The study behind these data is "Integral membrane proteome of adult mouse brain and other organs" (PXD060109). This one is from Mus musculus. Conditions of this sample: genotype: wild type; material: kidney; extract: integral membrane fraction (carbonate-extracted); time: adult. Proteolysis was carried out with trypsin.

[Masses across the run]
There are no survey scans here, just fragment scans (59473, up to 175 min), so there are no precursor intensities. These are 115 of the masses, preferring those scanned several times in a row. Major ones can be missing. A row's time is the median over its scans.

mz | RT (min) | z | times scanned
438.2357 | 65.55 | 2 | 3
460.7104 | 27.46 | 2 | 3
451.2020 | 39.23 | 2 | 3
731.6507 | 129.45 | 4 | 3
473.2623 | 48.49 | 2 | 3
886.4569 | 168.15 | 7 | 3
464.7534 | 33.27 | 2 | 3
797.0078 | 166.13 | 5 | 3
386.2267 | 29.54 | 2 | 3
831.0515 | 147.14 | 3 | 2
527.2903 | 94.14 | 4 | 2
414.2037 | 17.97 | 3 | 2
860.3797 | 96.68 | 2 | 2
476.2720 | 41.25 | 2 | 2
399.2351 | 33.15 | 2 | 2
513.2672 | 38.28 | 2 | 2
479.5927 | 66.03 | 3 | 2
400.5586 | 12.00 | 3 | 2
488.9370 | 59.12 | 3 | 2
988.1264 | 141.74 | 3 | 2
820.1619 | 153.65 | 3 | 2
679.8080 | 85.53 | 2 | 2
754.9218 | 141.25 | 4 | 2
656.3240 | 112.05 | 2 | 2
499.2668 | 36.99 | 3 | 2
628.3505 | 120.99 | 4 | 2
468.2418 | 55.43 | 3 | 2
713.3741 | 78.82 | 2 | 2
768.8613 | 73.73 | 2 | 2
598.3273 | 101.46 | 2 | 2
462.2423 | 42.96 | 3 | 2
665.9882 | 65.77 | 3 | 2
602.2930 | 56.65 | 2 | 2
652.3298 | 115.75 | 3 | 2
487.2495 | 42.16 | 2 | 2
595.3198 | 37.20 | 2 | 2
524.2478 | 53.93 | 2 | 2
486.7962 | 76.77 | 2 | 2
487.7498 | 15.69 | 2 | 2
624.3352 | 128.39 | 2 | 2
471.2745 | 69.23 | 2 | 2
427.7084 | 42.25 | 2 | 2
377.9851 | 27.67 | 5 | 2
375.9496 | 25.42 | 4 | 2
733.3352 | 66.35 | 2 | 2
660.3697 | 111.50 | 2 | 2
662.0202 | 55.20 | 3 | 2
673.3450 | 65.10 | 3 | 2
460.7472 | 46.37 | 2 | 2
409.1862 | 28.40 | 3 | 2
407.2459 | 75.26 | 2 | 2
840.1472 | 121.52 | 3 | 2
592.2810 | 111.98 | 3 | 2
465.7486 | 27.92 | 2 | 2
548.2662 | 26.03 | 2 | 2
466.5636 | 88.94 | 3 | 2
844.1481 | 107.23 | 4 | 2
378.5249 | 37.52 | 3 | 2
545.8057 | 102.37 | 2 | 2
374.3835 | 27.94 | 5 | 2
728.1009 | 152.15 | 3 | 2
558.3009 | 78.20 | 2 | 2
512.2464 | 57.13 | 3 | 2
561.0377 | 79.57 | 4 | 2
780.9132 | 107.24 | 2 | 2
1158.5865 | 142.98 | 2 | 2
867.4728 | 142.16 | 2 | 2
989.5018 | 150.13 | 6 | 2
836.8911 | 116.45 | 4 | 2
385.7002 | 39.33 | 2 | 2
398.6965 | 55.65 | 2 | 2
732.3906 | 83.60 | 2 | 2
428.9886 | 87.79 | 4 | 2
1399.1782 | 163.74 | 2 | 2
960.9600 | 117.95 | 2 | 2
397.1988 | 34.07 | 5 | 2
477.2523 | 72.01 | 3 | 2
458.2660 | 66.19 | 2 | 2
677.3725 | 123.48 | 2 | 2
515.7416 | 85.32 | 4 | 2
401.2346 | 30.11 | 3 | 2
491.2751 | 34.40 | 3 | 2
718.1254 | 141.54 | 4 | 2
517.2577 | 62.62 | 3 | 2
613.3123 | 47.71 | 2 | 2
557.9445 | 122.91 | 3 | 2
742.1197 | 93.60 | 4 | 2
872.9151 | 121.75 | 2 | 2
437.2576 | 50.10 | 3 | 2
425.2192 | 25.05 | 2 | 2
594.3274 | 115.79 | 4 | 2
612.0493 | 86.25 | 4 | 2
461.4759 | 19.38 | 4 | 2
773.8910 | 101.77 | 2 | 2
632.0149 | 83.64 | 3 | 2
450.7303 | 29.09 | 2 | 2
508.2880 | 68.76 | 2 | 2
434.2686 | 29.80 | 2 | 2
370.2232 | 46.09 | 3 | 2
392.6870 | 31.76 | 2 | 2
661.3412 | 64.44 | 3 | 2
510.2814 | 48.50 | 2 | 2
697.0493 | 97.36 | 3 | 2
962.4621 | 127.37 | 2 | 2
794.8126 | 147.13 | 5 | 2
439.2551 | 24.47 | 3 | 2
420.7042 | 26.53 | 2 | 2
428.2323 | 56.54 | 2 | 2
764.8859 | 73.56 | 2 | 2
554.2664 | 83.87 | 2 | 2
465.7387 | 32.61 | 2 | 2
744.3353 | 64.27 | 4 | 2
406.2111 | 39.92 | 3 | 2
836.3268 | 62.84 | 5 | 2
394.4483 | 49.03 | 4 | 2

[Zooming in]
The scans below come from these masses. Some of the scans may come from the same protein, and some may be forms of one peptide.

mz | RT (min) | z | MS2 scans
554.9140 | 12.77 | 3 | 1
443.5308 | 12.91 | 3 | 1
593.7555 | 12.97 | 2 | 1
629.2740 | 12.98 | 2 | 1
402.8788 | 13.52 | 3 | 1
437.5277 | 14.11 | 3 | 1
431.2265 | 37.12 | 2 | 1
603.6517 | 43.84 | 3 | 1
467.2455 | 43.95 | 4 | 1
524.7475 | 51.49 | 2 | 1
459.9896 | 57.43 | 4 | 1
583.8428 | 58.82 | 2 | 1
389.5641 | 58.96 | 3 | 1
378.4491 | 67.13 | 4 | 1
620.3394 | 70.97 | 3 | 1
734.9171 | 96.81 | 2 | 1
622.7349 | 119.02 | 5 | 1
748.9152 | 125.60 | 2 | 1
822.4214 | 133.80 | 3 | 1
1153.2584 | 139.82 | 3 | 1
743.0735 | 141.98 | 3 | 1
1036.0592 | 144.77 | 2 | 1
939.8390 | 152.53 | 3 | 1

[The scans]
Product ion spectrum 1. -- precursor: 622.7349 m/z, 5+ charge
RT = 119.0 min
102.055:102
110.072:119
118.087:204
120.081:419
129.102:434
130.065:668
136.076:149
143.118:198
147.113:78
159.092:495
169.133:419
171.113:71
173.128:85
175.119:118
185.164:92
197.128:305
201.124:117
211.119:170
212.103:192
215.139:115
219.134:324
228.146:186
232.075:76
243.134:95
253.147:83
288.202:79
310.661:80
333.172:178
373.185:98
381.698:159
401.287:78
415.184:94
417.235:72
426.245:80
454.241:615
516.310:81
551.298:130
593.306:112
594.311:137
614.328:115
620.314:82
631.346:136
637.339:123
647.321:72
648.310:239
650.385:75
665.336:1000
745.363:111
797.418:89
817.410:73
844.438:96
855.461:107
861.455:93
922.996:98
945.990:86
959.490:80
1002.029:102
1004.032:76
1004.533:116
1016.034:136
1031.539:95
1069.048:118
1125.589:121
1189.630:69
Ions assigned:
  118.087 y1
  219.134 y2
  797.418 y13^2
  228.146 b2
  454.241 b4
  551.298 b5
  665.336 b6
  333.172 b6^2
  381.698 b7^2
  861.455 b8
  1004.032 b19^2
  201.124 y2-18
  211.119 b2-17
  647.321 b6-18
  648.310 b6-17
  745.363 b7-17
  373.185 b7-17^2
  844.438 b8-17
  426.245 a4
  637.339 a6
  169.133 internal PV-28
  197.128 internal PV
  212.103 internal PN
  215.139 internal IE-28
  243.134 internal IE
  415.184 internal IEGD
  102.055 immonium E
  110.072 immonium H
  120.081 immonium F
  159.092 immonium W
  1004.533 b19^2 M+1
Call: ARPEPNPVIEGDLKPAKHGTRFFFWTV
Conf.: very likely, 90%
Source protein: NADH dehydrogenase [ubiquinone] 1 alpha subcomplex subunit 8 (Ndufa8, Q9DCJ5)

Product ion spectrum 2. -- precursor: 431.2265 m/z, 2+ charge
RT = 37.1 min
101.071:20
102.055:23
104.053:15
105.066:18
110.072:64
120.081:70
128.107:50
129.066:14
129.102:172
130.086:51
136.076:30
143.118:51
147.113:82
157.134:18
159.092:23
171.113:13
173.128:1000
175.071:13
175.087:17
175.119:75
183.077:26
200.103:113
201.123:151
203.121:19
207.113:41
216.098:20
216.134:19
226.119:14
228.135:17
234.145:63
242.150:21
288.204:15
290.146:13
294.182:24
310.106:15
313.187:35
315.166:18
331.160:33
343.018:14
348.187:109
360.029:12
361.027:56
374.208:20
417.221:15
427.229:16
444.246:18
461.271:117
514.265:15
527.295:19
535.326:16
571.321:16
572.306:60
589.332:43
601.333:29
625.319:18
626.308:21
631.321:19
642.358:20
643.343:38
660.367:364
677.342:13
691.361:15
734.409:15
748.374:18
Ions assigned:
  175.119 y1
  290.146 y2
  660.367 y5
  572.306 b5
  514.265 y4-18
  642.358 y5-18
  643.343 y5-17
  102.055 immonium E
Call: SNKLEDR
Conf.: toss-up, 45%
Source protein: Dynein axonemal heavy chain 2 (Dnah2, P0C6F1), if the peptide is right

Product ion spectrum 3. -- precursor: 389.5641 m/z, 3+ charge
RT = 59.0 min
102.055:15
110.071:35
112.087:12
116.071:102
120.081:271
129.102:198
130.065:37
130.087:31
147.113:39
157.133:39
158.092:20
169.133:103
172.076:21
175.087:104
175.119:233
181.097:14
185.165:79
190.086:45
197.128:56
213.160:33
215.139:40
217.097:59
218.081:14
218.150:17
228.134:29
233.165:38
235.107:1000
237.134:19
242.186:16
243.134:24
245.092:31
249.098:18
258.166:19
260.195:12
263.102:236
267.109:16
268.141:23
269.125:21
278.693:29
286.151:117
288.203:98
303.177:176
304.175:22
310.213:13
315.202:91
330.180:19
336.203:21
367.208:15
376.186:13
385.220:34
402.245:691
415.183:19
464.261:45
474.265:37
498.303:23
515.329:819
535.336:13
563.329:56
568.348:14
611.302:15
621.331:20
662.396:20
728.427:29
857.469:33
Ions assigned:
  147.113 y1
  218.150 y2
  315.202 y3
  278.693 y5^2
  336.203 y6^2
  728.427 y7
  857.469 y8
  197.128 b2
  310.213 b3
  611.302 b6
  129.102 y1-18
  130.087 y1-17
  169.133 a2
  102.055 immonium E
Call: PVIEGDLKPAK
Conf.: very likely, 90%
Source protein: NADH dehydrogenase [ubiquinone] 1 alpha subcomplex subunit 8 (Ndufa8, Q9DCJ5)

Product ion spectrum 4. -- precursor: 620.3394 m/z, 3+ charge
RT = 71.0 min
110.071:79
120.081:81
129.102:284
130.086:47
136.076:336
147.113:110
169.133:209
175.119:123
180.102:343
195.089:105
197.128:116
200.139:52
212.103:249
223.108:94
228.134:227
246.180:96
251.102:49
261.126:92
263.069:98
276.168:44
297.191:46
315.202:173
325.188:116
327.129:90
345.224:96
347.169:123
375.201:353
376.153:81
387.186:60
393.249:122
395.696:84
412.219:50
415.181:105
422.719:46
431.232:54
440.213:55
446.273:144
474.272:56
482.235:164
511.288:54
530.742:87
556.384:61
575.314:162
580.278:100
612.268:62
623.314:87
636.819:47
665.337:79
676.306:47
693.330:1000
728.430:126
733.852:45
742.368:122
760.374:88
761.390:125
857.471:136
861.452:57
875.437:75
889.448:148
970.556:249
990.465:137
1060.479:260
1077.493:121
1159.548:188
Relative to scan 3, this peptide measures about 692.33 Da heavier. Recurring here: scan 3's y1, y3, y7 and y8. Shifted by that mass: that scan's b2 to 889.448 (b8 here).
Ions assigned:
  147.113 y1
  315.202 y3
  556.384 y5
  728.430 y7
  857.471 y8
  970.556 y9
  482.235 b4
  693.330 b6
  347.169 b6^2
  395.696 b7^2
  889.448 b8
  129.102 y1-18
  130.086 y1-17
  200.139 y2-18
  297.191 y3-18
  676.306 b6-17
  387.186 b7-17^2
  665.337 a6
  861.452 a8
  415.181 internal IEGD
Call: [Formyl]-ARPEPNPVIEGDLKPAK
Conf.: likely, 80%
Source protein: NADH dehydrogenase [ubiquinone] 1 alpha subcomplex subunit 8 (Ndufa8, Q9DCJ5), if the peptide is right

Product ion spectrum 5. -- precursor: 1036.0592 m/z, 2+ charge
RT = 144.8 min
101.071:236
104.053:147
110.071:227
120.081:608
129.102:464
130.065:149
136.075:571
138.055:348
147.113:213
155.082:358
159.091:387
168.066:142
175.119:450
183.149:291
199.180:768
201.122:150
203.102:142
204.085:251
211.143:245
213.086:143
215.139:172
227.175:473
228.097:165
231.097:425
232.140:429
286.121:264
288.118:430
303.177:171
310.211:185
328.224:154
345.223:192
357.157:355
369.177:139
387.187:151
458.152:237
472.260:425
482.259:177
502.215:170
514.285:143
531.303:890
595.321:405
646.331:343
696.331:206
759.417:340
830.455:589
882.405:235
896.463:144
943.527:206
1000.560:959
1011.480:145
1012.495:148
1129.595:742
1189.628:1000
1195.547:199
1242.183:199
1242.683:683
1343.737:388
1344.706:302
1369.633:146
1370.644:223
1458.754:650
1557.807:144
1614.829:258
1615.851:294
Ions assigned:
  175.119 y1
  232.140 y2
  345.223 y3
  531.303 y4
  646.331 y5
  759.417 y6
  830.455 y7
  943.527 y8
  1000.560 y9
  1129.595 y10
  1242.683 y11
  1343.737 y12
  1458.754 y13
  1557.807 y14
  1614.829 y15
  227.175 b2
  328.224 b3
  514.285 b5
  310.211 b3-18
  199.180 a2
  203.102 internal TE-28
  213.086 internal TE-18
  215.139 internal IT
  231.097 internal TE
  288.118 internal TEG
  387.187 internal TEGV
  159.091 immonium W
Call: LITEGVDTLEGLALDWIGR
Conf.: near certain, 99%
Source protein: Pro-epidermal growth factor (Egf, P01132)

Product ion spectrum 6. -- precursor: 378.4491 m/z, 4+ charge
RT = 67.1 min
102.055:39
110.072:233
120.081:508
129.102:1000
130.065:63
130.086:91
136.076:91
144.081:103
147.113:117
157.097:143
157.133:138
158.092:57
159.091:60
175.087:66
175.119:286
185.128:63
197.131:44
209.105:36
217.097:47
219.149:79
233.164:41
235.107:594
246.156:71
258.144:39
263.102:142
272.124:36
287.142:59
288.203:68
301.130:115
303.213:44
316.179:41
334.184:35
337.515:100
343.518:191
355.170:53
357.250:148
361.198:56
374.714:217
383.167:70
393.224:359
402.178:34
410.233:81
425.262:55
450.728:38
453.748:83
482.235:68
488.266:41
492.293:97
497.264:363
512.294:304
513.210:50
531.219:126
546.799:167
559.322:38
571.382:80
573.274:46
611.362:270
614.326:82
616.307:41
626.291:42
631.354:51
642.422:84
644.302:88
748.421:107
Ions assigned:
  175.119 y1
  288.203 y2
  425.262 y3
  512.294 y4
  611.362 y5
  748.421 y6
  374.714 y6^2
  410.233 y7^2
  453.748 y8^2
  497.264 y9^2
  546.799 y10^2
  157.097 b2
  272.124 b3
  158.092 y1-17
  129.102 a2
  209.105 internal AH
  235.107 internal DF-28
  263.102 internal DF
  383.167 internal SSAH
  110.072 immonium H
  120.081 immonium F
Call: GVDFVSSAHVSHLR
Conf.: near certain, 99%
Source protein: Transmembrane protein 53 (Tmem53, Q9D0Z3)

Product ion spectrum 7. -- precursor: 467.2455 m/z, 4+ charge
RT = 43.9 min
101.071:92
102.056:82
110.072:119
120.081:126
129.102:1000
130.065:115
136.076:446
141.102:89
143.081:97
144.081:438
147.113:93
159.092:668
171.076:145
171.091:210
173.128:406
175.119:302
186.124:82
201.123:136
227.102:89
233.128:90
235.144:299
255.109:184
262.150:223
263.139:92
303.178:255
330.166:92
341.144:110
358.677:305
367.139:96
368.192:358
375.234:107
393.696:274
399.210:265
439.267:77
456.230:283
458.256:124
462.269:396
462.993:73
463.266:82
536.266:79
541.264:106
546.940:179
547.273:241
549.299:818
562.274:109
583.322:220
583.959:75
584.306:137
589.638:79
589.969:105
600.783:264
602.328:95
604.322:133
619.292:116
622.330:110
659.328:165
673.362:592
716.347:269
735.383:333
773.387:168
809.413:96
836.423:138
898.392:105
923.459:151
Ions assigned:
  175.119 y1
  262.150 y2
  456.230 y3
  619.292 y4
  716.347 y5
  358.677 y5^2
  546.940 y13^3
  589.638 y14^3
  303.178 b8^3
  583.322 b5-17
  462.993 precursor-17^4
  341.144 internal PEN
  102.056 immonium E
  110.072 immonium H
  136.076 immonium Y
  547.273 y13^3 M+1
  589.969 y14^3 M+1
Call: VKTDRPLPENPYH[Carbamidomethyl]SR
Conf.: long shot, 25%
Next best: VK[Carbamidomethyl]TDRPLPENPYHSR, long shot, 20%; VKTDRPLPE[Carbamidomethyl]NPYHSR, long shot, 10%; [Carbamidomethyl]-VKTDRPLPENPYHSR, long shot, 5%
Same sequence; the site is what is uncertain.
Source protein: NADH dehydrogenase [ubiquinone] 1 alpha subcomplex subunit 8 (Ndufa8, Q9DCJ5), if the peptide is right

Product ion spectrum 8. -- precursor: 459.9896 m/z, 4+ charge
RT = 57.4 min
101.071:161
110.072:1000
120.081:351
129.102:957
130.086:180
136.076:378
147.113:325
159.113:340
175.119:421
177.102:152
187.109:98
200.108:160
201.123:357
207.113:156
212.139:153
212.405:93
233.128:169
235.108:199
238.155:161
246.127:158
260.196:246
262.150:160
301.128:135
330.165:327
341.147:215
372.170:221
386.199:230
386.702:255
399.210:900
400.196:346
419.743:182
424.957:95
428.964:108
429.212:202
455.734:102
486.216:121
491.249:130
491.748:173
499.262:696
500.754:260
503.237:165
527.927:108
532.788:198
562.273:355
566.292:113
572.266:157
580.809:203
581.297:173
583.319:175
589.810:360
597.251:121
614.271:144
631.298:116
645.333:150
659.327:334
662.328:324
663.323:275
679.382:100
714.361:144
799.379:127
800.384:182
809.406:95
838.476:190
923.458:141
Ions assigned:
  175.119 y1
  262.150 y2
  399.210 y3
  200.108 y3^2
  562.273 y4
  659.327 y5
  330.165 y5^2
  527.927 y13^3
  838.476 b7
  419.743 b7^2
  532.788 b9^2
  589.810 b10^2
  238.155 b2-18
  580.809 b10-18^2
  581.297 b10-17^2
  455.734 precursor-17^4
  341.147 internal PEN
  110.072 immonium H
  136.076 immonium Y
Call: [Formyl]-VKTDRPLPENPYHSR
Conf.: very likely, 85%
Source protein: NADH dehydrogenase [ubiquinone] 1 alpha subcomplex subunit 8 (Ndufa8, Q9DCJ5)

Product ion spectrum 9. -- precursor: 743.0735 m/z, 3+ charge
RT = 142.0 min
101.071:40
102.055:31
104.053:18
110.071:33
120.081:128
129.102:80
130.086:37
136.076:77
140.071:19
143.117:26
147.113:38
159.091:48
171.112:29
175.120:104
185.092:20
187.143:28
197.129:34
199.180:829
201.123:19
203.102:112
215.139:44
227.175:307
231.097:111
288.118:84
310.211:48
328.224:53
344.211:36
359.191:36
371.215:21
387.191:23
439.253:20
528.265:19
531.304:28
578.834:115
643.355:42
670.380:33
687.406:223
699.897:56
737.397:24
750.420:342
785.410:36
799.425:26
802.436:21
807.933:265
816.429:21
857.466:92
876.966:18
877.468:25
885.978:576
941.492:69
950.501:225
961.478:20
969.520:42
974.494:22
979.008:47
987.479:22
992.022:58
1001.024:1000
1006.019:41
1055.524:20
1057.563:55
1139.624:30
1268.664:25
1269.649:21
Relative to scan 5, the neutral mass is about 156.09 Da heavier. Recurring here: that scan's b2, b3 and y1. Moved by the same mass: scan 5's y4 to 687.406 (y5 here), y5 to 802.436 (y6 here).
Ions assigned:
  175.120 y1
  687.406 y5
  344.211 y5^2
  802.436 y6
  578.834 y10^2
  643.355 y11^2
  699.897 y12^2
  750.420 y13^2
  807.933 y14^2
  857.466 y15^2
  885.978 y16^2
  950.501 y17^2
  1001.024 y18^2
  1057.563 y19^2
  227.175 b2
  328.224 b3
  371.215 y3-17
  670.380 y5-17
  785.410 y6-17
  969.520 y8-17
  1139.624 y10-17
  1268.664 y11-17
  799.425 y14-17^2
  876.966 y16-18^2
  877.468 y16-17^2
  941.492 y17-18^2
  992.022 y18-18^2
  310.211 b3-18
  439.253 b4-18
  199.180 a2
  737.397 precursor-17^3
  143.117 internal GL-28
  171.112 internal GL
  187.143 internal IT-28
  197.129 internal IT-18
  203.102 internal TE-28
  215.139 internal IT
  231.097 internal TE
  288.118 internal TEG
  387.191 internal TEGV
  102.055 immonium E
  159.091 immonium W
Call: LITEGVDTLEGLALDWIGRR
Conf.: near certain, 99%
Source protein: Pro-epidermal growth factor (Egf, P01132)

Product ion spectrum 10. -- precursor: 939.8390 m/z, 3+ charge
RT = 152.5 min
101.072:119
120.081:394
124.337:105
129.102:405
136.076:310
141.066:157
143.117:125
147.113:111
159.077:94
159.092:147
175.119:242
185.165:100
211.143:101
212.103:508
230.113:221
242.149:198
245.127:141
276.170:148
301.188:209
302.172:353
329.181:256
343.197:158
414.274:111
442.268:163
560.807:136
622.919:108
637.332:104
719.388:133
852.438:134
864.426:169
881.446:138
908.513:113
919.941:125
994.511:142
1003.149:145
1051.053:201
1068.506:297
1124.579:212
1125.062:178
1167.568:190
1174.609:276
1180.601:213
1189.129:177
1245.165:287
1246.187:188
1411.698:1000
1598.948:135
Ions assigned:
  175.119 y1
  852.438 y6
  1068.506 y8
  1167.568 y9
  1411.698 y11
  994.511 y16^2
  1051.053 y17^2
  1124.579 y18^2
  1245.165 y20^2
  159.077 b2
  230.113 b3
  329.181 b4
  442.268 b5
  141.066 b2-18
  212.103 b3-18
  301.188 a4
  242.149 internal LQ
  245.127 internal PF
  276.170 internal FK
  302.172 internal LTS
  101.072 immonium Q
  120.081 immonium F
  136.076 immonium Y
Call: GTAVLQFLTSLFKPFVESYQLLC[Carbamidomethyl]R
Conf.: near certain, 99%
Source protein: Dihydroxyacetone phosphate acyltransferase (Gnpat, P98192)

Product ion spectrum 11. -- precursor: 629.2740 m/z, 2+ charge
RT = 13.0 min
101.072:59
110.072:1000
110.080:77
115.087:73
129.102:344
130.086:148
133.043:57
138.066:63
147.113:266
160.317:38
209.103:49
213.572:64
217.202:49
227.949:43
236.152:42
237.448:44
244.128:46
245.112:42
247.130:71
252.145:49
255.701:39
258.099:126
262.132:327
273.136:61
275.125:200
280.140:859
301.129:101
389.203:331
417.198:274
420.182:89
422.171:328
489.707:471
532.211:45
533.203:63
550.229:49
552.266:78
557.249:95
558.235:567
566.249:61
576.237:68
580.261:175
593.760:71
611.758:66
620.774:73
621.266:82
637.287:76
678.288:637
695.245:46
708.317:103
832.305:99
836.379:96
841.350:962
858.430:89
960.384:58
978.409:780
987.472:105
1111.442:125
Ions assigned:
  147.113 y1
  422.171 y3
  550.229 y4
  621.266 y5
  678.288 y6
  841.350 y7
  978.409 y8
  489.707 y8^2
  558.235 y9^2
  593.760 y10^2
  280.140 b3
  417.198 b4
  580.261 b5
  637.287 b6
  708.317 b7
  836.379 b8
  1111.442 b10
  129.102 y1-18
  130.086 y1-17
  244.128 y2-18
  245.112 y2-17
  533.203 y4-17
  262.132 b3-18
  115.087 a2
  252.145 a3
  389.203 a4
  552.266 a5
  209.103 internal AH
  247.130 internal HH-28
  273.136 internal HY-28
  275.125 internal HH
  301.129 internal HY
  101.072 immonium Q
  110.072 immonium H
  133.043 immonium C(cam)
Call: AAHHYGAQC[Carbamidomethyl]DK
Conf.: near certain, 99%
Source protein: NADH dehydrogenase [ubiquinone] 1 alpha subcomplex subunit 8 (Ndufa8, Q9DCJ5)

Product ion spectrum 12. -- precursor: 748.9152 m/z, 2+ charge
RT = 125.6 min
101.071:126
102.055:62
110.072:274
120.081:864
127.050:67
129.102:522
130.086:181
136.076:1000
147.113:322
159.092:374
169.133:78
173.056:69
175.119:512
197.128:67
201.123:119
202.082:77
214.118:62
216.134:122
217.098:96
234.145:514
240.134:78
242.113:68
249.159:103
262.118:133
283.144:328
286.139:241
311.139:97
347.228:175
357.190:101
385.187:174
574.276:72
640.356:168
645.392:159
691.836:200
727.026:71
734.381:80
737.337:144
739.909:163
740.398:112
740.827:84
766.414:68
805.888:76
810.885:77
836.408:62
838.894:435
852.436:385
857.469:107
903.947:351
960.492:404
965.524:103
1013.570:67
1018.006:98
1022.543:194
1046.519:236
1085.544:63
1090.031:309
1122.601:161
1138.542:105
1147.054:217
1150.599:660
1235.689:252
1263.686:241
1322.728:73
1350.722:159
Ions assigned:
  147.113 y1
  234.145 y2
  347.228 y3
  645.392 y6
  857.469 y8
  1013.570 y9
  385.187 b3
  640.356 b5
  852.436 b7
  965.524 b8
  1022.543 b9
  1150.599 b10
  1263.686 b11
  1350.722 b12
  129.102 y1-18
  130.086 y1-17
  216.134 y2-18
  357.190 a3
  1122.601 a10
  1235.689 a11
  1322.728 a12
  739.909 precursor-18^2
  740.398 precursor-17^2
  286.139 internal DLG
  101.071 immonium Q
  159.092 immonium W
Call: [Formyl]-LGWVRPDLGQLSK
Conf.: likely, 80%
Source protein: NADH dehydrogenase [ubiquinone] 1 alpha subcomplex subunit 8 (Ndufa8, Q9DCJ5), if the peptide is right

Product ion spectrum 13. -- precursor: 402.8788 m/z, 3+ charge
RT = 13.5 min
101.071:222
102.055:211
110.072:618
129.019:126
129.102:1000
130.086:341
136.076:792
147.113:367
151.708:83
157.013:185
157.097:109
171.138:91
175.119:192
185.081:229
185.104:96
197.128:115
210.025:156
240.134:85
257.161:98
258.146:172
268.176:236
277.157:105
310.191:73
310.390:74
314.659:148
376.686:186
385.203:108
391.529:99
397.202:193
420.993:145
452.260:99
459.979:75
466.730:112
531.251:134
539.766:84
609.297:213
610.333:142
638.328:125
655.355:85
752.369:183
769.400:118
Ions assigned:
  147.113 y1
  609.297 y5
  539.766 y9^2
  655.355 b6
  769.400 b7
  385.203 b7^2
  466.730 b8^2
  129.102 y1-18
  130.086 y1-17
  257.161 y2-18
  258.146 y2-17
  531.251 y9-17^2
  268.176 b2-17
  452.260 b4-17
  638.328 b6-17
  752.369 b7-17
  376.686 b7-17^2
  397.202 precursor-17^3
  101.071 immonium Q
  102.055 immonium E
  136.076 immonium Y
Call: KRPSEGNYQK
Conf.: near certain, 99%
Source protein: F-box/WD repeat-containing protein 11 (Fbxw11, Q5SRY7)

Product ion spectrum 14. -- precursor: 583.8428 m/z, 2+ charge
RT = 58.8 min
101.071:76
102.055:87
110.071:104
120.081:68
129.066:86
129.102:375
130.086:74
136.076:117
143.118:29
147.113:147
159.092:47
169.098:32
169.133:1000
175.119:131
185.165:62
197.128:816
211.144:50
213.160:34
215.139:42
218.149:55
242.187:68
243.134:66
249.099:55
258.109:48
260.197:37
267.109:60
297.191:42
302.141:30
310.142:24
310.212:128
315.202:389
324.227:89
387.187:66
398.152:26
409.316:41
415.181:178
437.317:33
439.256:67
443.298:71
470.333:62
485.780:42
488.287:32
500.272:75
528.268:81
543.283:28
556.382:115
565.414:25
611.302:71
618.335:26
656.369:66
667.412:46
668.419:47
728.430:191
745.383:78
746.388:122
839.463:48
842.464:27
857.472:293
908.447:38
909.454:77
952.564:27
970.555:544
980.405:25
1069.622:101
The same neutral mass as scan 3, in a different charge state and at about the same time. Recurring here: that scan's b2, b3, b6, y1, y2, y3, y7 and y8.
Ions assigned:
  147.113 y1
  218.149 y2
  315.202 y3
  443.298 y4
  556.382 y5
  728.430 y7
  857.472 y8
  970.555 y9
  485.780 y9^2
  1069.622 y10
  197.128 b2
  310.212 b3
  439.256 b4
  611.302 b6
  129.102 y1-18
  130.086 y1-17
  297.191 y3-18
  839.463 y8-18
  169.133 a2
  169.098 internal PA
  185.165 internal VI-28
  213.160 internal VI
  215.139 internal IE-28
  242.187 internal LK
  243.134 internal IE
  415.181 internal IEGD
  102.055 immonium E
Call: PVIEGDLKPAK
Conf.: near certain, 99%
Source protein: NADH dehydrogenase [ubiquinone] 1 alpha subcomplex subunit 8 (Ndufa8, Q9DCJ5)

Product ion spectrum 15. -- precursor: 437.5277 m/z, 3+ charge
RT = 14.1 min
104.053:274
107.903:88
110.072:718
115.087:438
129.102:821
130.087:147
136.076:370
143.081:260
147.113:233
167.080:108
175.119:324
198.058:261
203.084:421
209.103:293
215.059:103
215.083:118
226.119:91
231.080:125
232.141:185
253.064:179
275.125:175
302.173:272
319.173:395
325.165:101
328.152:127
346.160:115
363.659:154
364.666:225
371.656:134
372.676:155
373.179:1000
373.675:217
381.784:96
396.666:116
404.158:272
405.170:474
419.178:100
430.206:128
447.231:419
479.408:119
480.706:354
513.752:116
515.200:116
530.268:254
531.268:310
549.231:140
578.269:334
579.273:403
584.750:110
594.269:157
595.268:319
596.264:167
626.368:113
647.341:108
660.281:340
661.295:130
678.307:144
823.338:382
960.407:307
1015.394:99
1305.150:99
Ions assigned:
  147.113 y1
  404.158 y3
  660.281 y6
  823.338 y7
  960.407 y8
  480.706 y8^2
  549.231 y9^2
  584.750 y10^2
  143.081 b2
  129.102 y1-18
  130.087 y1-17
  226.119 y2-18
  115.087 a2
  346.160 internal AHH
  110.072 immonium H
  136.076 immonium Y
Call: AAAHHYGAQC[Carbamidomethyl]D[Dehydrated]K
Conf.: very likely, 90%
Source protein: NADH dehydrogenase [ubiquinone] 1 alpha subcomplex subunit 8 (Ndufa8, Q9DCJ5)

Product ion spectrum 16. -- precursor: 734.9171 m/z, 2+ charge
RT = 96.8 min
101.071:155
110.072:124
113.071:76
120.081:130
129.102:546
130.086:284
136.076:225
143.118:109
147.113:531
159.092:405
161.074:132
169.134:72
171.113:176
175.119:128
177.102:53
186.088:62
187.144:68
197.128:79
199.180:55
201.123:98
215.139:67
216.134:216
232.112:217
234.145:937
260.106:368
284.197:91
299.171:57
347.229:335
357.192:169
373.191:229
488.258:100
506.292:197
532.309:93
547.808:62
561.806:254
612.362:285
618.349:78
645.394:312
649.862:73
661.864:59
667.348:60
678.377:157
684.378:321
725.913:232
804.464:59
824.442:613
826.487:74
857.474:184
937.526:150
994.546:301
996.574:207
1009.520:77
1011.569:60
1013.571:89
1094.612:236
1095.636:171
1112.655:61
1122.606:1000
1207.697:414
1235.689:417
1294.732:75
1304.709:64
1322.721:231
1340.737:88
Ions assigned:
  147.113 y1
  234.145 y2
  347.229 y3
  532.309 y5
  645.394 y6
  857.474 y8
  1013.571 y9
  649.862 y11^2
  678.377 y12^2
  171.113 b2
  357.192 b3
  612.362 b5
  824.442 b7
  937.526 b8
  994.546 b9
  1122.606 b10
  561.806 b10^2
  1235.689 b11
  618.349 b11^2
  1322.721 b12
  661.864 b12^2
  129.102 y1-18
  130.086 y1-17
  216.134 y2-18
  1304.709 b12-18
  143.118 a2
  1094.612 a10
  1207.697 a11
  1294.732 a12
  725.913 precursor-18^2
  186.088 internal GQ
  201.123 internal LS
  299.171 internal LGQ
  101.071 immonium Q
  159.092 immonium W
Call: LGWVRPDLGQLSK
Conf.: near certain, 99%
Source protein: NADH dehydrogenase [ubiquinone] 1 alpha subcomplex subunit 8 (Ndufa8, Q9DCJ5)

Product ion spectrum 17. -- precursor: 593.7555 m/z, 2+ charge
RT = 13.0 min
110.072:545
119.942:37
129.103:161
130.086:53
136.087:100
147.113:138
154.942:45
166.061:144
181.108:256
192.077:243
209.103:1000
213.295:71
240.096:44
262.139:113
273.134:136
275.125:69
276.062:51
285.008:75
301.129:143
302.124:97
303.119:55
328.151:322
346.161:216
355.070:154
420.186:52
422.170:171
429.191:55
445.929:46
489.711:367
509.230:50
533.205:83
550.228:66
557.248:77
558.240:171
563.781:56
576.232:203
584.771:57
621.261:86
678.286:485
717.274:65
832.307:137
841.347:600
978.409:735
Compared with scan 11, this peptide measures about 71.04 Da lighter. Shared peaks include that scan's y3, y4, y5, y6, y7, y8, y8^2 and y9^2. Moved by the same mass: that scan's b3 to 209.103 (b2 here), b4 to 346.161 (b3 here), b5 to 509.230 (b4 here).
Ions assigned:
  147.113 y1
  262.139 y2
  422.170 y3
  550.228 y4
  621.261 y5
  678.286 y6
  841.347 y7
  978.409 y8
  489.711 y8^2
  558.240 y9^2
  209.103 b2
  346.161 b3
  509.230 b4
  129.103 y1-18
  130.086 y1-17
  533.205 y4-17
  328.151 b3-18
  181.108 a2
  273.134 internal HY-28
  275.125 internal HH
  276.062 internal C[Carbamidomethyl]D
  301.129 internal HY
  420.186 internal YGAQ
  429.191 internal HYGA
  110.072 immonium H
Call: AHHYGAQC[Carbamidomethyl]DK
Conf.: near certain, 99%
Source protein: NADH dehydrogenase [ubiquinone] 1 alpha subcomplex subunit 8 (Ndufa8, Q9DCJ5)

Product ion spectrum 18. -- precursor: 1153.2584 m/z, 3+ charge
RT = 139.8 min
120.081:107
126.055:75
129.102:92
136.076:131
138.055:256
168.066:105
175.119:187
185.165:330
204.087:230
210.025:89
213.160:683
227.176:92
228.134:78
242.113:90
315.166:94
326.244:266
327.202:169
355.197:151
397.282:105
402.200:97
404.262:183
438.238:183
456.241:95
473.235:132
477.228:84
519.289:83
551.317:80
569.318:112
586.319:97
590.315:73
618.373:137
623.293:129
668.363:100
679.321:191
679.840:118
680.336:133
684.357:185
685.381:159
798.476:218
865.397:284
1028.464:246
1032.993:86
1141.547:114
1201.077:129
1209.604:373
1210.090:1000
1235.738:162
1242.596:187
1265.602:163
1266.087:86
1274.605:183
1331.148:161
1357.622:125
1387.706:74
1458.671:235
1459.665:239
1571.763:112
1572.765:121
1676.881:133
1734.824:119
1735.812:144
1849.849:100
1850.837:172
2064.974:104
Ions assigned:
  175.119 y1
  404.262 y3
  519.289 y4
  679.321 y5
  865.397 y6
  1028.464 y7
  1141.547 y8
  1242.596 y9
  1357.622 y10
  1458.671 y11
  1571.763 y12
  1734.824 y13
  1849.849 y14
  213.160 b2
  326.244 b3
  397.282 b4
  798.476 b8
  1201.077 y20-17^2
  1265.602 y21-17^2
  668.363 b7-17
  185.165 a2
  227.176 internal LI
  228.134 internal NL
  242.113 internal PSG
  315.166 internal SNL
  355.197 internal PSGI
  402.200 internal SSNL
  136.076 immonium Y
  1459.665 y11 M+1
  1572.765 y12 M+1
  1850.837 y14 M+1
Call: VLIASSNLLEPSGITIDYLTDTLYWC[Carbamidomethyl]DTKR
Conf.: near certain, 99%
Source protein: Pro-epidermal growth factor (Egf, P01132)

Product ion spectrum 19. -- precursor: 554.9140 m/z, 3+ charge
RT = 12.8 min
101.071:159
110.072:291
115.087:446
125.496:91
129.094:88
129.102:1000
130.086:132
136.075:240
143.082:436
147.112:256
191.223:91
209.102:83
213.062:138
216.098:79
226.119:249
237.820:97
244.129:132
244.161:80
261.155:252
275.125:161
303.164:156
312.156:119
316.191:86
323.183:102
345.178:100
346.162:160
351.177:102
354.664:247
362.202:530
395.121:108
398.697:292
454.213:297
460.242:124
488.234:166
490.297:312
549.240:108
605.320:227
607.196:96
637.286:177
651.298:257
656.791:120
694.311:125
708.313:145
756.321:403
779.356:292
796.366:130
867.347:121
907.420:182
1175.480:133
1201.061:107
Against scan 15, this peptide measures about 352.16 Da heavier. Shared peaks include scan 15's b2 and y1. Moved by the same mass, divided by the ion's charge: that scan's y3 to 756.321 (y6 here), y7 to 1175.480 (y10 here), y8^2 to 656.791 (y11^2 here).
Ions assigned:
  147.112 y1
  261.155 y2
  362.202 y3
  490.297 y4
  605.320 y5
  303.164 y5^2
  756.321 y6
  1175.480 y10
  656.791 y11^2
  143.082 b2
  351.177 b4
  488.234 b5
  651.298 b6
  708.313 b7
  354.664 b7^2
  779.356 b8
  907.420 b9
  454.213 b9^2
  129.102 y1-18
  130.086 y1-17
  244.129 y2-17
  345.178 y3-17
  867.347 y7-17
  115.087 a2
  323.183 a4
  460.242 a5
  549.240 precursor-17^3
  209.102 internal AH
  216.098 internal TN
  275.125 internal HH
  346.162 internal AHH
  395.121 internal C[Trioxidation]DK
  101.071 immonium Q
  110.072 immonium H
  136.075 immonium Y
Call: AAAHHYGAQC[Trioxidation]DKTNK
Conf.: very likely, 90%
Source protein: NADH dehydrogenase [ubiquinone] 1 alpha subcomplex subunit 8 (Ndufa8, Q9DCJ5)

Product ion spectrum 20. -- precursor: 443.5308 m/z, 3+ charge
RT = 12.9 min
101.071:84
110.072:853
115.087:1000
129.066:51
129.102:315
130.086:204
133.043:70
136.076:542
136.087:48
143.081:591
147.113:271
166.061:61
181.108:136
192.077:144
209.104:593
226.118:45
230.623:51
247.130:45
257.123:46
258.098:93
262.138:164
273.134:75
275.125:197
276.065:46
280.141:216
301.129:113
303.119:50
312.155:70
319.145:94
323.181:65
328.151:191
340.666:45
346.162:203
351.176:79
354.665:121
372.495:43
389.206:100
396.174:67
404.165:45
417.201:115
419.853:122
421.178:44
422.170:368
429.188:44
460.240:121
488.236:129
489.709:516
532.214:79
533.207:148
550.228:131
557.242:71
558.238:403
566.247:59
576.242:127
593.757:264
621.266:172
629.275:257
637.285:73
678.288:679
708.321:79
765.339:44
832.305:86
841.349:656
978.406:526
Compared with scan 15, the neutral mass is about 18.01 Da heavier. Recurring here: scan 15's b2 and y1. Moved by the same mass, divided by the ion's charge: scan 15's y3 to 422.170, y6 to 678.288, y7 to 841.349, y8 to 978.406, y8^2 to 489.709.
Ions assigned:
  147.113 y1
  262.138 y2
  422.170 y3
  550.228 y4
  621.266 y5
  678.288 y6
  841.349 y7
  421.178 y7^2
  978.406 y8
  489.709 y8^2
  558.238 y9^2
  372.495 y9^3
  593.757 y10^2
  396.174 y10^3
  629.275 y11^2
  419.853 y11^3
  143.081 b2
  351.176 b4
  488.236 b5
  708.321 b7
  354.665 b7^2
  129.102 y1-18
  130.086 y1-17
  532.214 y4-18
  533.207 y4-17
  115.087 a2
  323.181 a4
  460.240 a5
  129.066 internal GA
  181.108 internal AH-28
  209.104 internal AH
  247.130 internal HH-28
  257.123 internal GAQ
  273.134 internal HY-28
  275.125 internal HH
  276.065 internal C[Carbamidomethyl]D
  280.141 internal AAH
  301.129 internal HY
  346.162 internal AHH
  417.201 internal AAHH
  429.188 internal HYGA
  101.071 immonium Q
  110.072 immonium H
  133.043 immonium C(cam)
  136.076 immonium Y
Call: AAAHHYGAQC[Carbamidomethyl]DK
Conf.: near certain, 99%
Source protein: NADH dehydrogenase [ubiquinone] 1 alpha subcomplex subunit 8 (Ndufa8, Q9DCJ5)

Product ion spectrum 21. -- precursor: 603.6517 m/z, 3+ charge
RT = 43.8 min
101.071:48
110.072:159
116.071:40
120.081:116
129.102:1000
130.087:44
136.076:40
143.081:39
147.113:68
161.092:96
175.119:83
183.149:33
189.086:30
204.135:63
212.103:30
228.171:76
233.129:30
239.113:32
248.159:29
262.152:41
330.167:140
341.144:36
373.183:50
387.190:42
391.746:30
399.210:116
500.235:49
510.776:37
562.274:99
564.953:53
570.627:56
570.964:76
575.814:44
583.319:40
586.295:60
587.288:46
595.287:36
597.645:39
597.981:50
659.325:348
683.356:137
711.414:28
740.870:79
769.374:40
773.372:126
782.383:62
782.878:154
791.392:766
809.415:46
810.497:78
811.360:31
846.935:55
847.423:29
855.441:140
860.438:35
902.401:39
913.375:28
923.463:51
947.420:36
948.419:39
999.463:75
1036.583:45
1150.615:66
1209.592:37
Compared with scan 8, this peptide measures about 28.00 Da lighter. The peaks in common include that scan's y1, y2, y3, y4, y5 and y5^2. Moved by the same mass, divided by the ion's charge: that scan's b10^2 to 575.814.
Ions assigned:
  175.119 y1
  262.152 y2
  399.210 y3
  562.274 y4
  659.325 y5
  330.167 y5^2
  773.372 y6
  387.190 y6^2
  999.463 y8
  500.235 y8^2
  1209.592 y10
  683.356 y11^2
  740.870 y12^2
  791.392 y13^2
  855.441 y14^2
  570.627 y14^3
  228.171 b2
  1036.583 b9
  1150.615 b10
  575.814 b10^2
  782.383 y13-18^2
  782.878 y13-17^2
  846.935 y14-17^2
  583.319 b5-17
  597.645 precursor-18^3
  597.981 precursor-17^3
  212.103 internal NP
  341.144 internal PEN
  373.183 internal TDR
  110.072 immonium H
  136.076 immonium Y
  570.964 y14^3 M+1
Call: VKTDRPLPENPYHSR
Conf.: near certain, 99%
Source protein: NADH dehydrogenase [ubiquinone] 1 alpha subcomplex subunit 8 (Ndufa8, Q9DCJ5)

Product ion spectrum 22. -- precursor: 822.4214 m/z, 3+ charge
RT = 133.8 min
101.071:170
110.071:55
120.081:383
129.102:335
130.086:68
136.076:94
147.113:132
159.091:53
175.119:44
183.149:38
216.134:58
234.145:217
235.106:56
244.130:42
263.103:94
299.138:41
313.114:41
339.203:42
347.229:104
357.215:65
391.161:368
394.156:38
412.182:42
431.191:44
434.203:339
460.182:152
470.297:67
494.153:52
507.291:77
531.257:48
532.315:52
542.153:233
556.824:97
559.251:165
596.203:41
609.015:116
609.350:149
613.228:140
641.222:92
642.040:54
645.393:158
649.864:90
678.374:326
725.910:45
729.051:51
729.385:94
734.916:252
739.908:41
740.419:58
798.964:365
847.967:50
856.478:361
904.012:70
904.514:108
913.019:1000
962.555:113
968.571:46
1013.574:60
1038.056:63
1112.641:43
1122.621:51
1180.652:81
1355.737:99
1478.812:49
Relative to scan 16, this peptide measures about 996.42 Da heavier. Recurring here: scan 16's y1, y2, y3, y6, y9, y11^2 and y12^2.
Ions assigned:
  147.113 y1
  234.145 y2
  347.229 y3
  645.393 y6
  1013.574 y9
  507.291 y9^2
  1112.641 y10
  556.824 y10^2
  649.864 y11^2
  1355.737 y12
  678.374 y12^2
  734.916 y13^2
  798.964 y14^2
  856.478 y15^2
  913.019 y16^2
  962.555 y17^2
  1038.056 y18^2
  263.103 b2
  391.161 b3
  542.153 b4
  641.222 b5
  129.102 y1-18
  130.086 y1-17
  216.134 y2-18
  725.910 y13-18^2
  847.967 y15-17^2
  904.012 y16-18^2
  904.514 y16-17^2
  235.106 a2
  613.228 a5
  244.130 internal DK
  357.215 internal LDK
  470.297 internal LDKL
  494.153 internal DQC[Trioxidation]V
  101.071 immonium Q
  120.081 immonium F
  159.091 immonium W
Call: FDQC[Trioxidation]VLDKLGWVRPDLGQLSK
Conf.: very likely, 90%
Source protein: NADH dehydrogenase [ubiquinone] 1 alpha subcomplex subunit 8 (Ndufa8, Q9DCJ5)

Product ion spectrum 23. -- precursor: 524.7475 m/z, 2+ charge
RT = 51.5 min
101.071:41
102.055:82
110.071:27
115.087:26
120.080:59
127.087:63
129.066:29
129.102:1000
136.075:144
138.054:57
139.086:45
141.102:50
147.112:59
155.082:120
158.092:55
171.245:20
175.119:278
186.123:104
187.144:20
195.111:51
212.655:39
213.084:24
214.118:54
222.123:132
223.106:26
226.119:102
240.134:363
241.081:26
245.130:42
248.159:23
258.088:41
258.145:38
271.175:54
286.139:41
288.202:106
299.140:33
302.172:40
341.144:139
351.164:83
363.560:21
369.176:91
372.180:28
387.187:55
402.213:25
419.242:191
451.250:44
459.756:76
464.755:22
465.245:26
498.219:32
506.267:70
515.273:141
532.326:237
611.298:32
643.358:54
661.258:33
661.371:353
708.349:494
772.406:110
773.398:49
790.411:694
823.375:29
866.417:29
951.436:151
Ions assigned:
  175.119 y1
  611.298 y4
  708.349 y5
  823.375 y6
  951.436 y8
  155.082 b2
  226.119 b3
  341.144 b4
  158.092 y1-17
  127.087 a2
  136.075 immonium Y
Call: PGADPC[Carbamidomethyl]LYR
Conf.: near certain, 98%
Source protein: Pro-epidermal growth factor (Egf, P01132)

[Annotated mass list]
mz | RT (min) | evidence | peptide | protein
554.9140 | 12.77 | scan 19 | AAAHHYGAQC[Trioxidation]DKTNK | Ndufa8
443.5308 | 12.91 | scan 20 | AAAHHYGAQC[Carbamidomethyl]DK | Ndufa8
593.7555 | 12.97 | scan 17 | AHHYGAQC[Carbamidomethyl]DK | Ndufa8
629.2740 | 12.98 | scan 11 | AAHHYGAQC[Carbamidomethyl]DK | Ndufa8
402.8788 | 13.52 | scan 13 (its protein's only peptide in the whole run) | KRPSEGNYQK | Fbxw11 (rests on one peptide)
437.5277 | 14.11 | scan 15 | AAAHHYGAQC[Carbamidomethyl]D[Dehydrated]K | Ndufa8
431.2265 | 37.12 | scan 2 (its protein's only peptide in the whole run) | SNKLEDR (only a guess) | Dnah2, if the peptide is right (rests on one peptide)
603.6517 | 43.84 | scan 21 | VKTDRPLPENPYHSR | Ndufa8
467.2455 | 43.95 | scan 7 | VKTDRPLPENPYH[Carbamidomethyl]SR (only a guess) | Ndufa8, if the peptide is right
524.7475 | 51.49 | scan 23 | PGADPC[Carbamidomethyl]LYR | Egf
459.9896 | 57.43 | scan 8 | [Formyl]-VKTDRPLPENPYHSR | Ndufa8
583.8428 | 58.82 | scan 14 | PVIEGDLKPAK | Ndufa8
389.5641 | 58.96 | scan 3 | PVIEGDLKPAK | Ndufa8
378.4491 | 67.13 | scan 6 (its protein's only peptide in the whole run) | GVDFVSSAHVSHLR | Tmem53 (rests on one peptide)
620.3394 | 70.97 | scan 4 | [Formyl]-ARPEPNPVIEGDLKPAK (uncertain) | Ndufa8, if the peptide is right
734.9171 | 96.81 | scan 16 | LGWVRPDLGQLSK | Ndufa8
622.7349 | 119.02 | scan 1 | ARPEPNPVIEGDLKPAKHGTRFFFWTV | Ndufa8
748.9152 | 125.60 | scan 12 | [Formyl]-LGWVRPDLGQLSK (uncertain) | Ndufa8, if the peptide is right
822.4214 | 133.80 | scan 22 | FDQC[Trioxidation]VLDKLGWVRPDLGQLSK | Ndufa8
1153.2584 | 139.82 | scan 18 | VLIASSNLLEPSGITIDYLTDTLYWC[Carbamidomethyl]DTKR | Egf
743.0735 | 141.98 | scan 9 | LITEGVDTLEGLALDWIGRR | Egf
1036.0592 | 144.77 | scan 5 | LITEGVDTLEGLALDWIGR | Egf
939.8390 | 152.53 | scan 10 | GTAVLQFLTSLFKPFVESYQLLC[Carbamidomethyl]R | Gnpat

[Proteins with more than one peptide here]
- Scans 1, 3, 8, 11, 14, 15, 16, 17, 19, 20, 21 and 22: 9 peptides of NADH dehydrogenase [ubiquinone] 1 alpha subcomplex subunit 8 (Ndufa8, Q9DCJ5). These scans cover residues 27-41, 107-127 and 131-172 of its 172 residues. Scans 4, 7 and 12 may belong here too.
- Scans 5, 9, 18 and 23: 4 peptides of Pro-epidermal growth factor (Egf, P01132). These scans cover residues 555-574, 640-669 and 746-754 of its 1217 residues.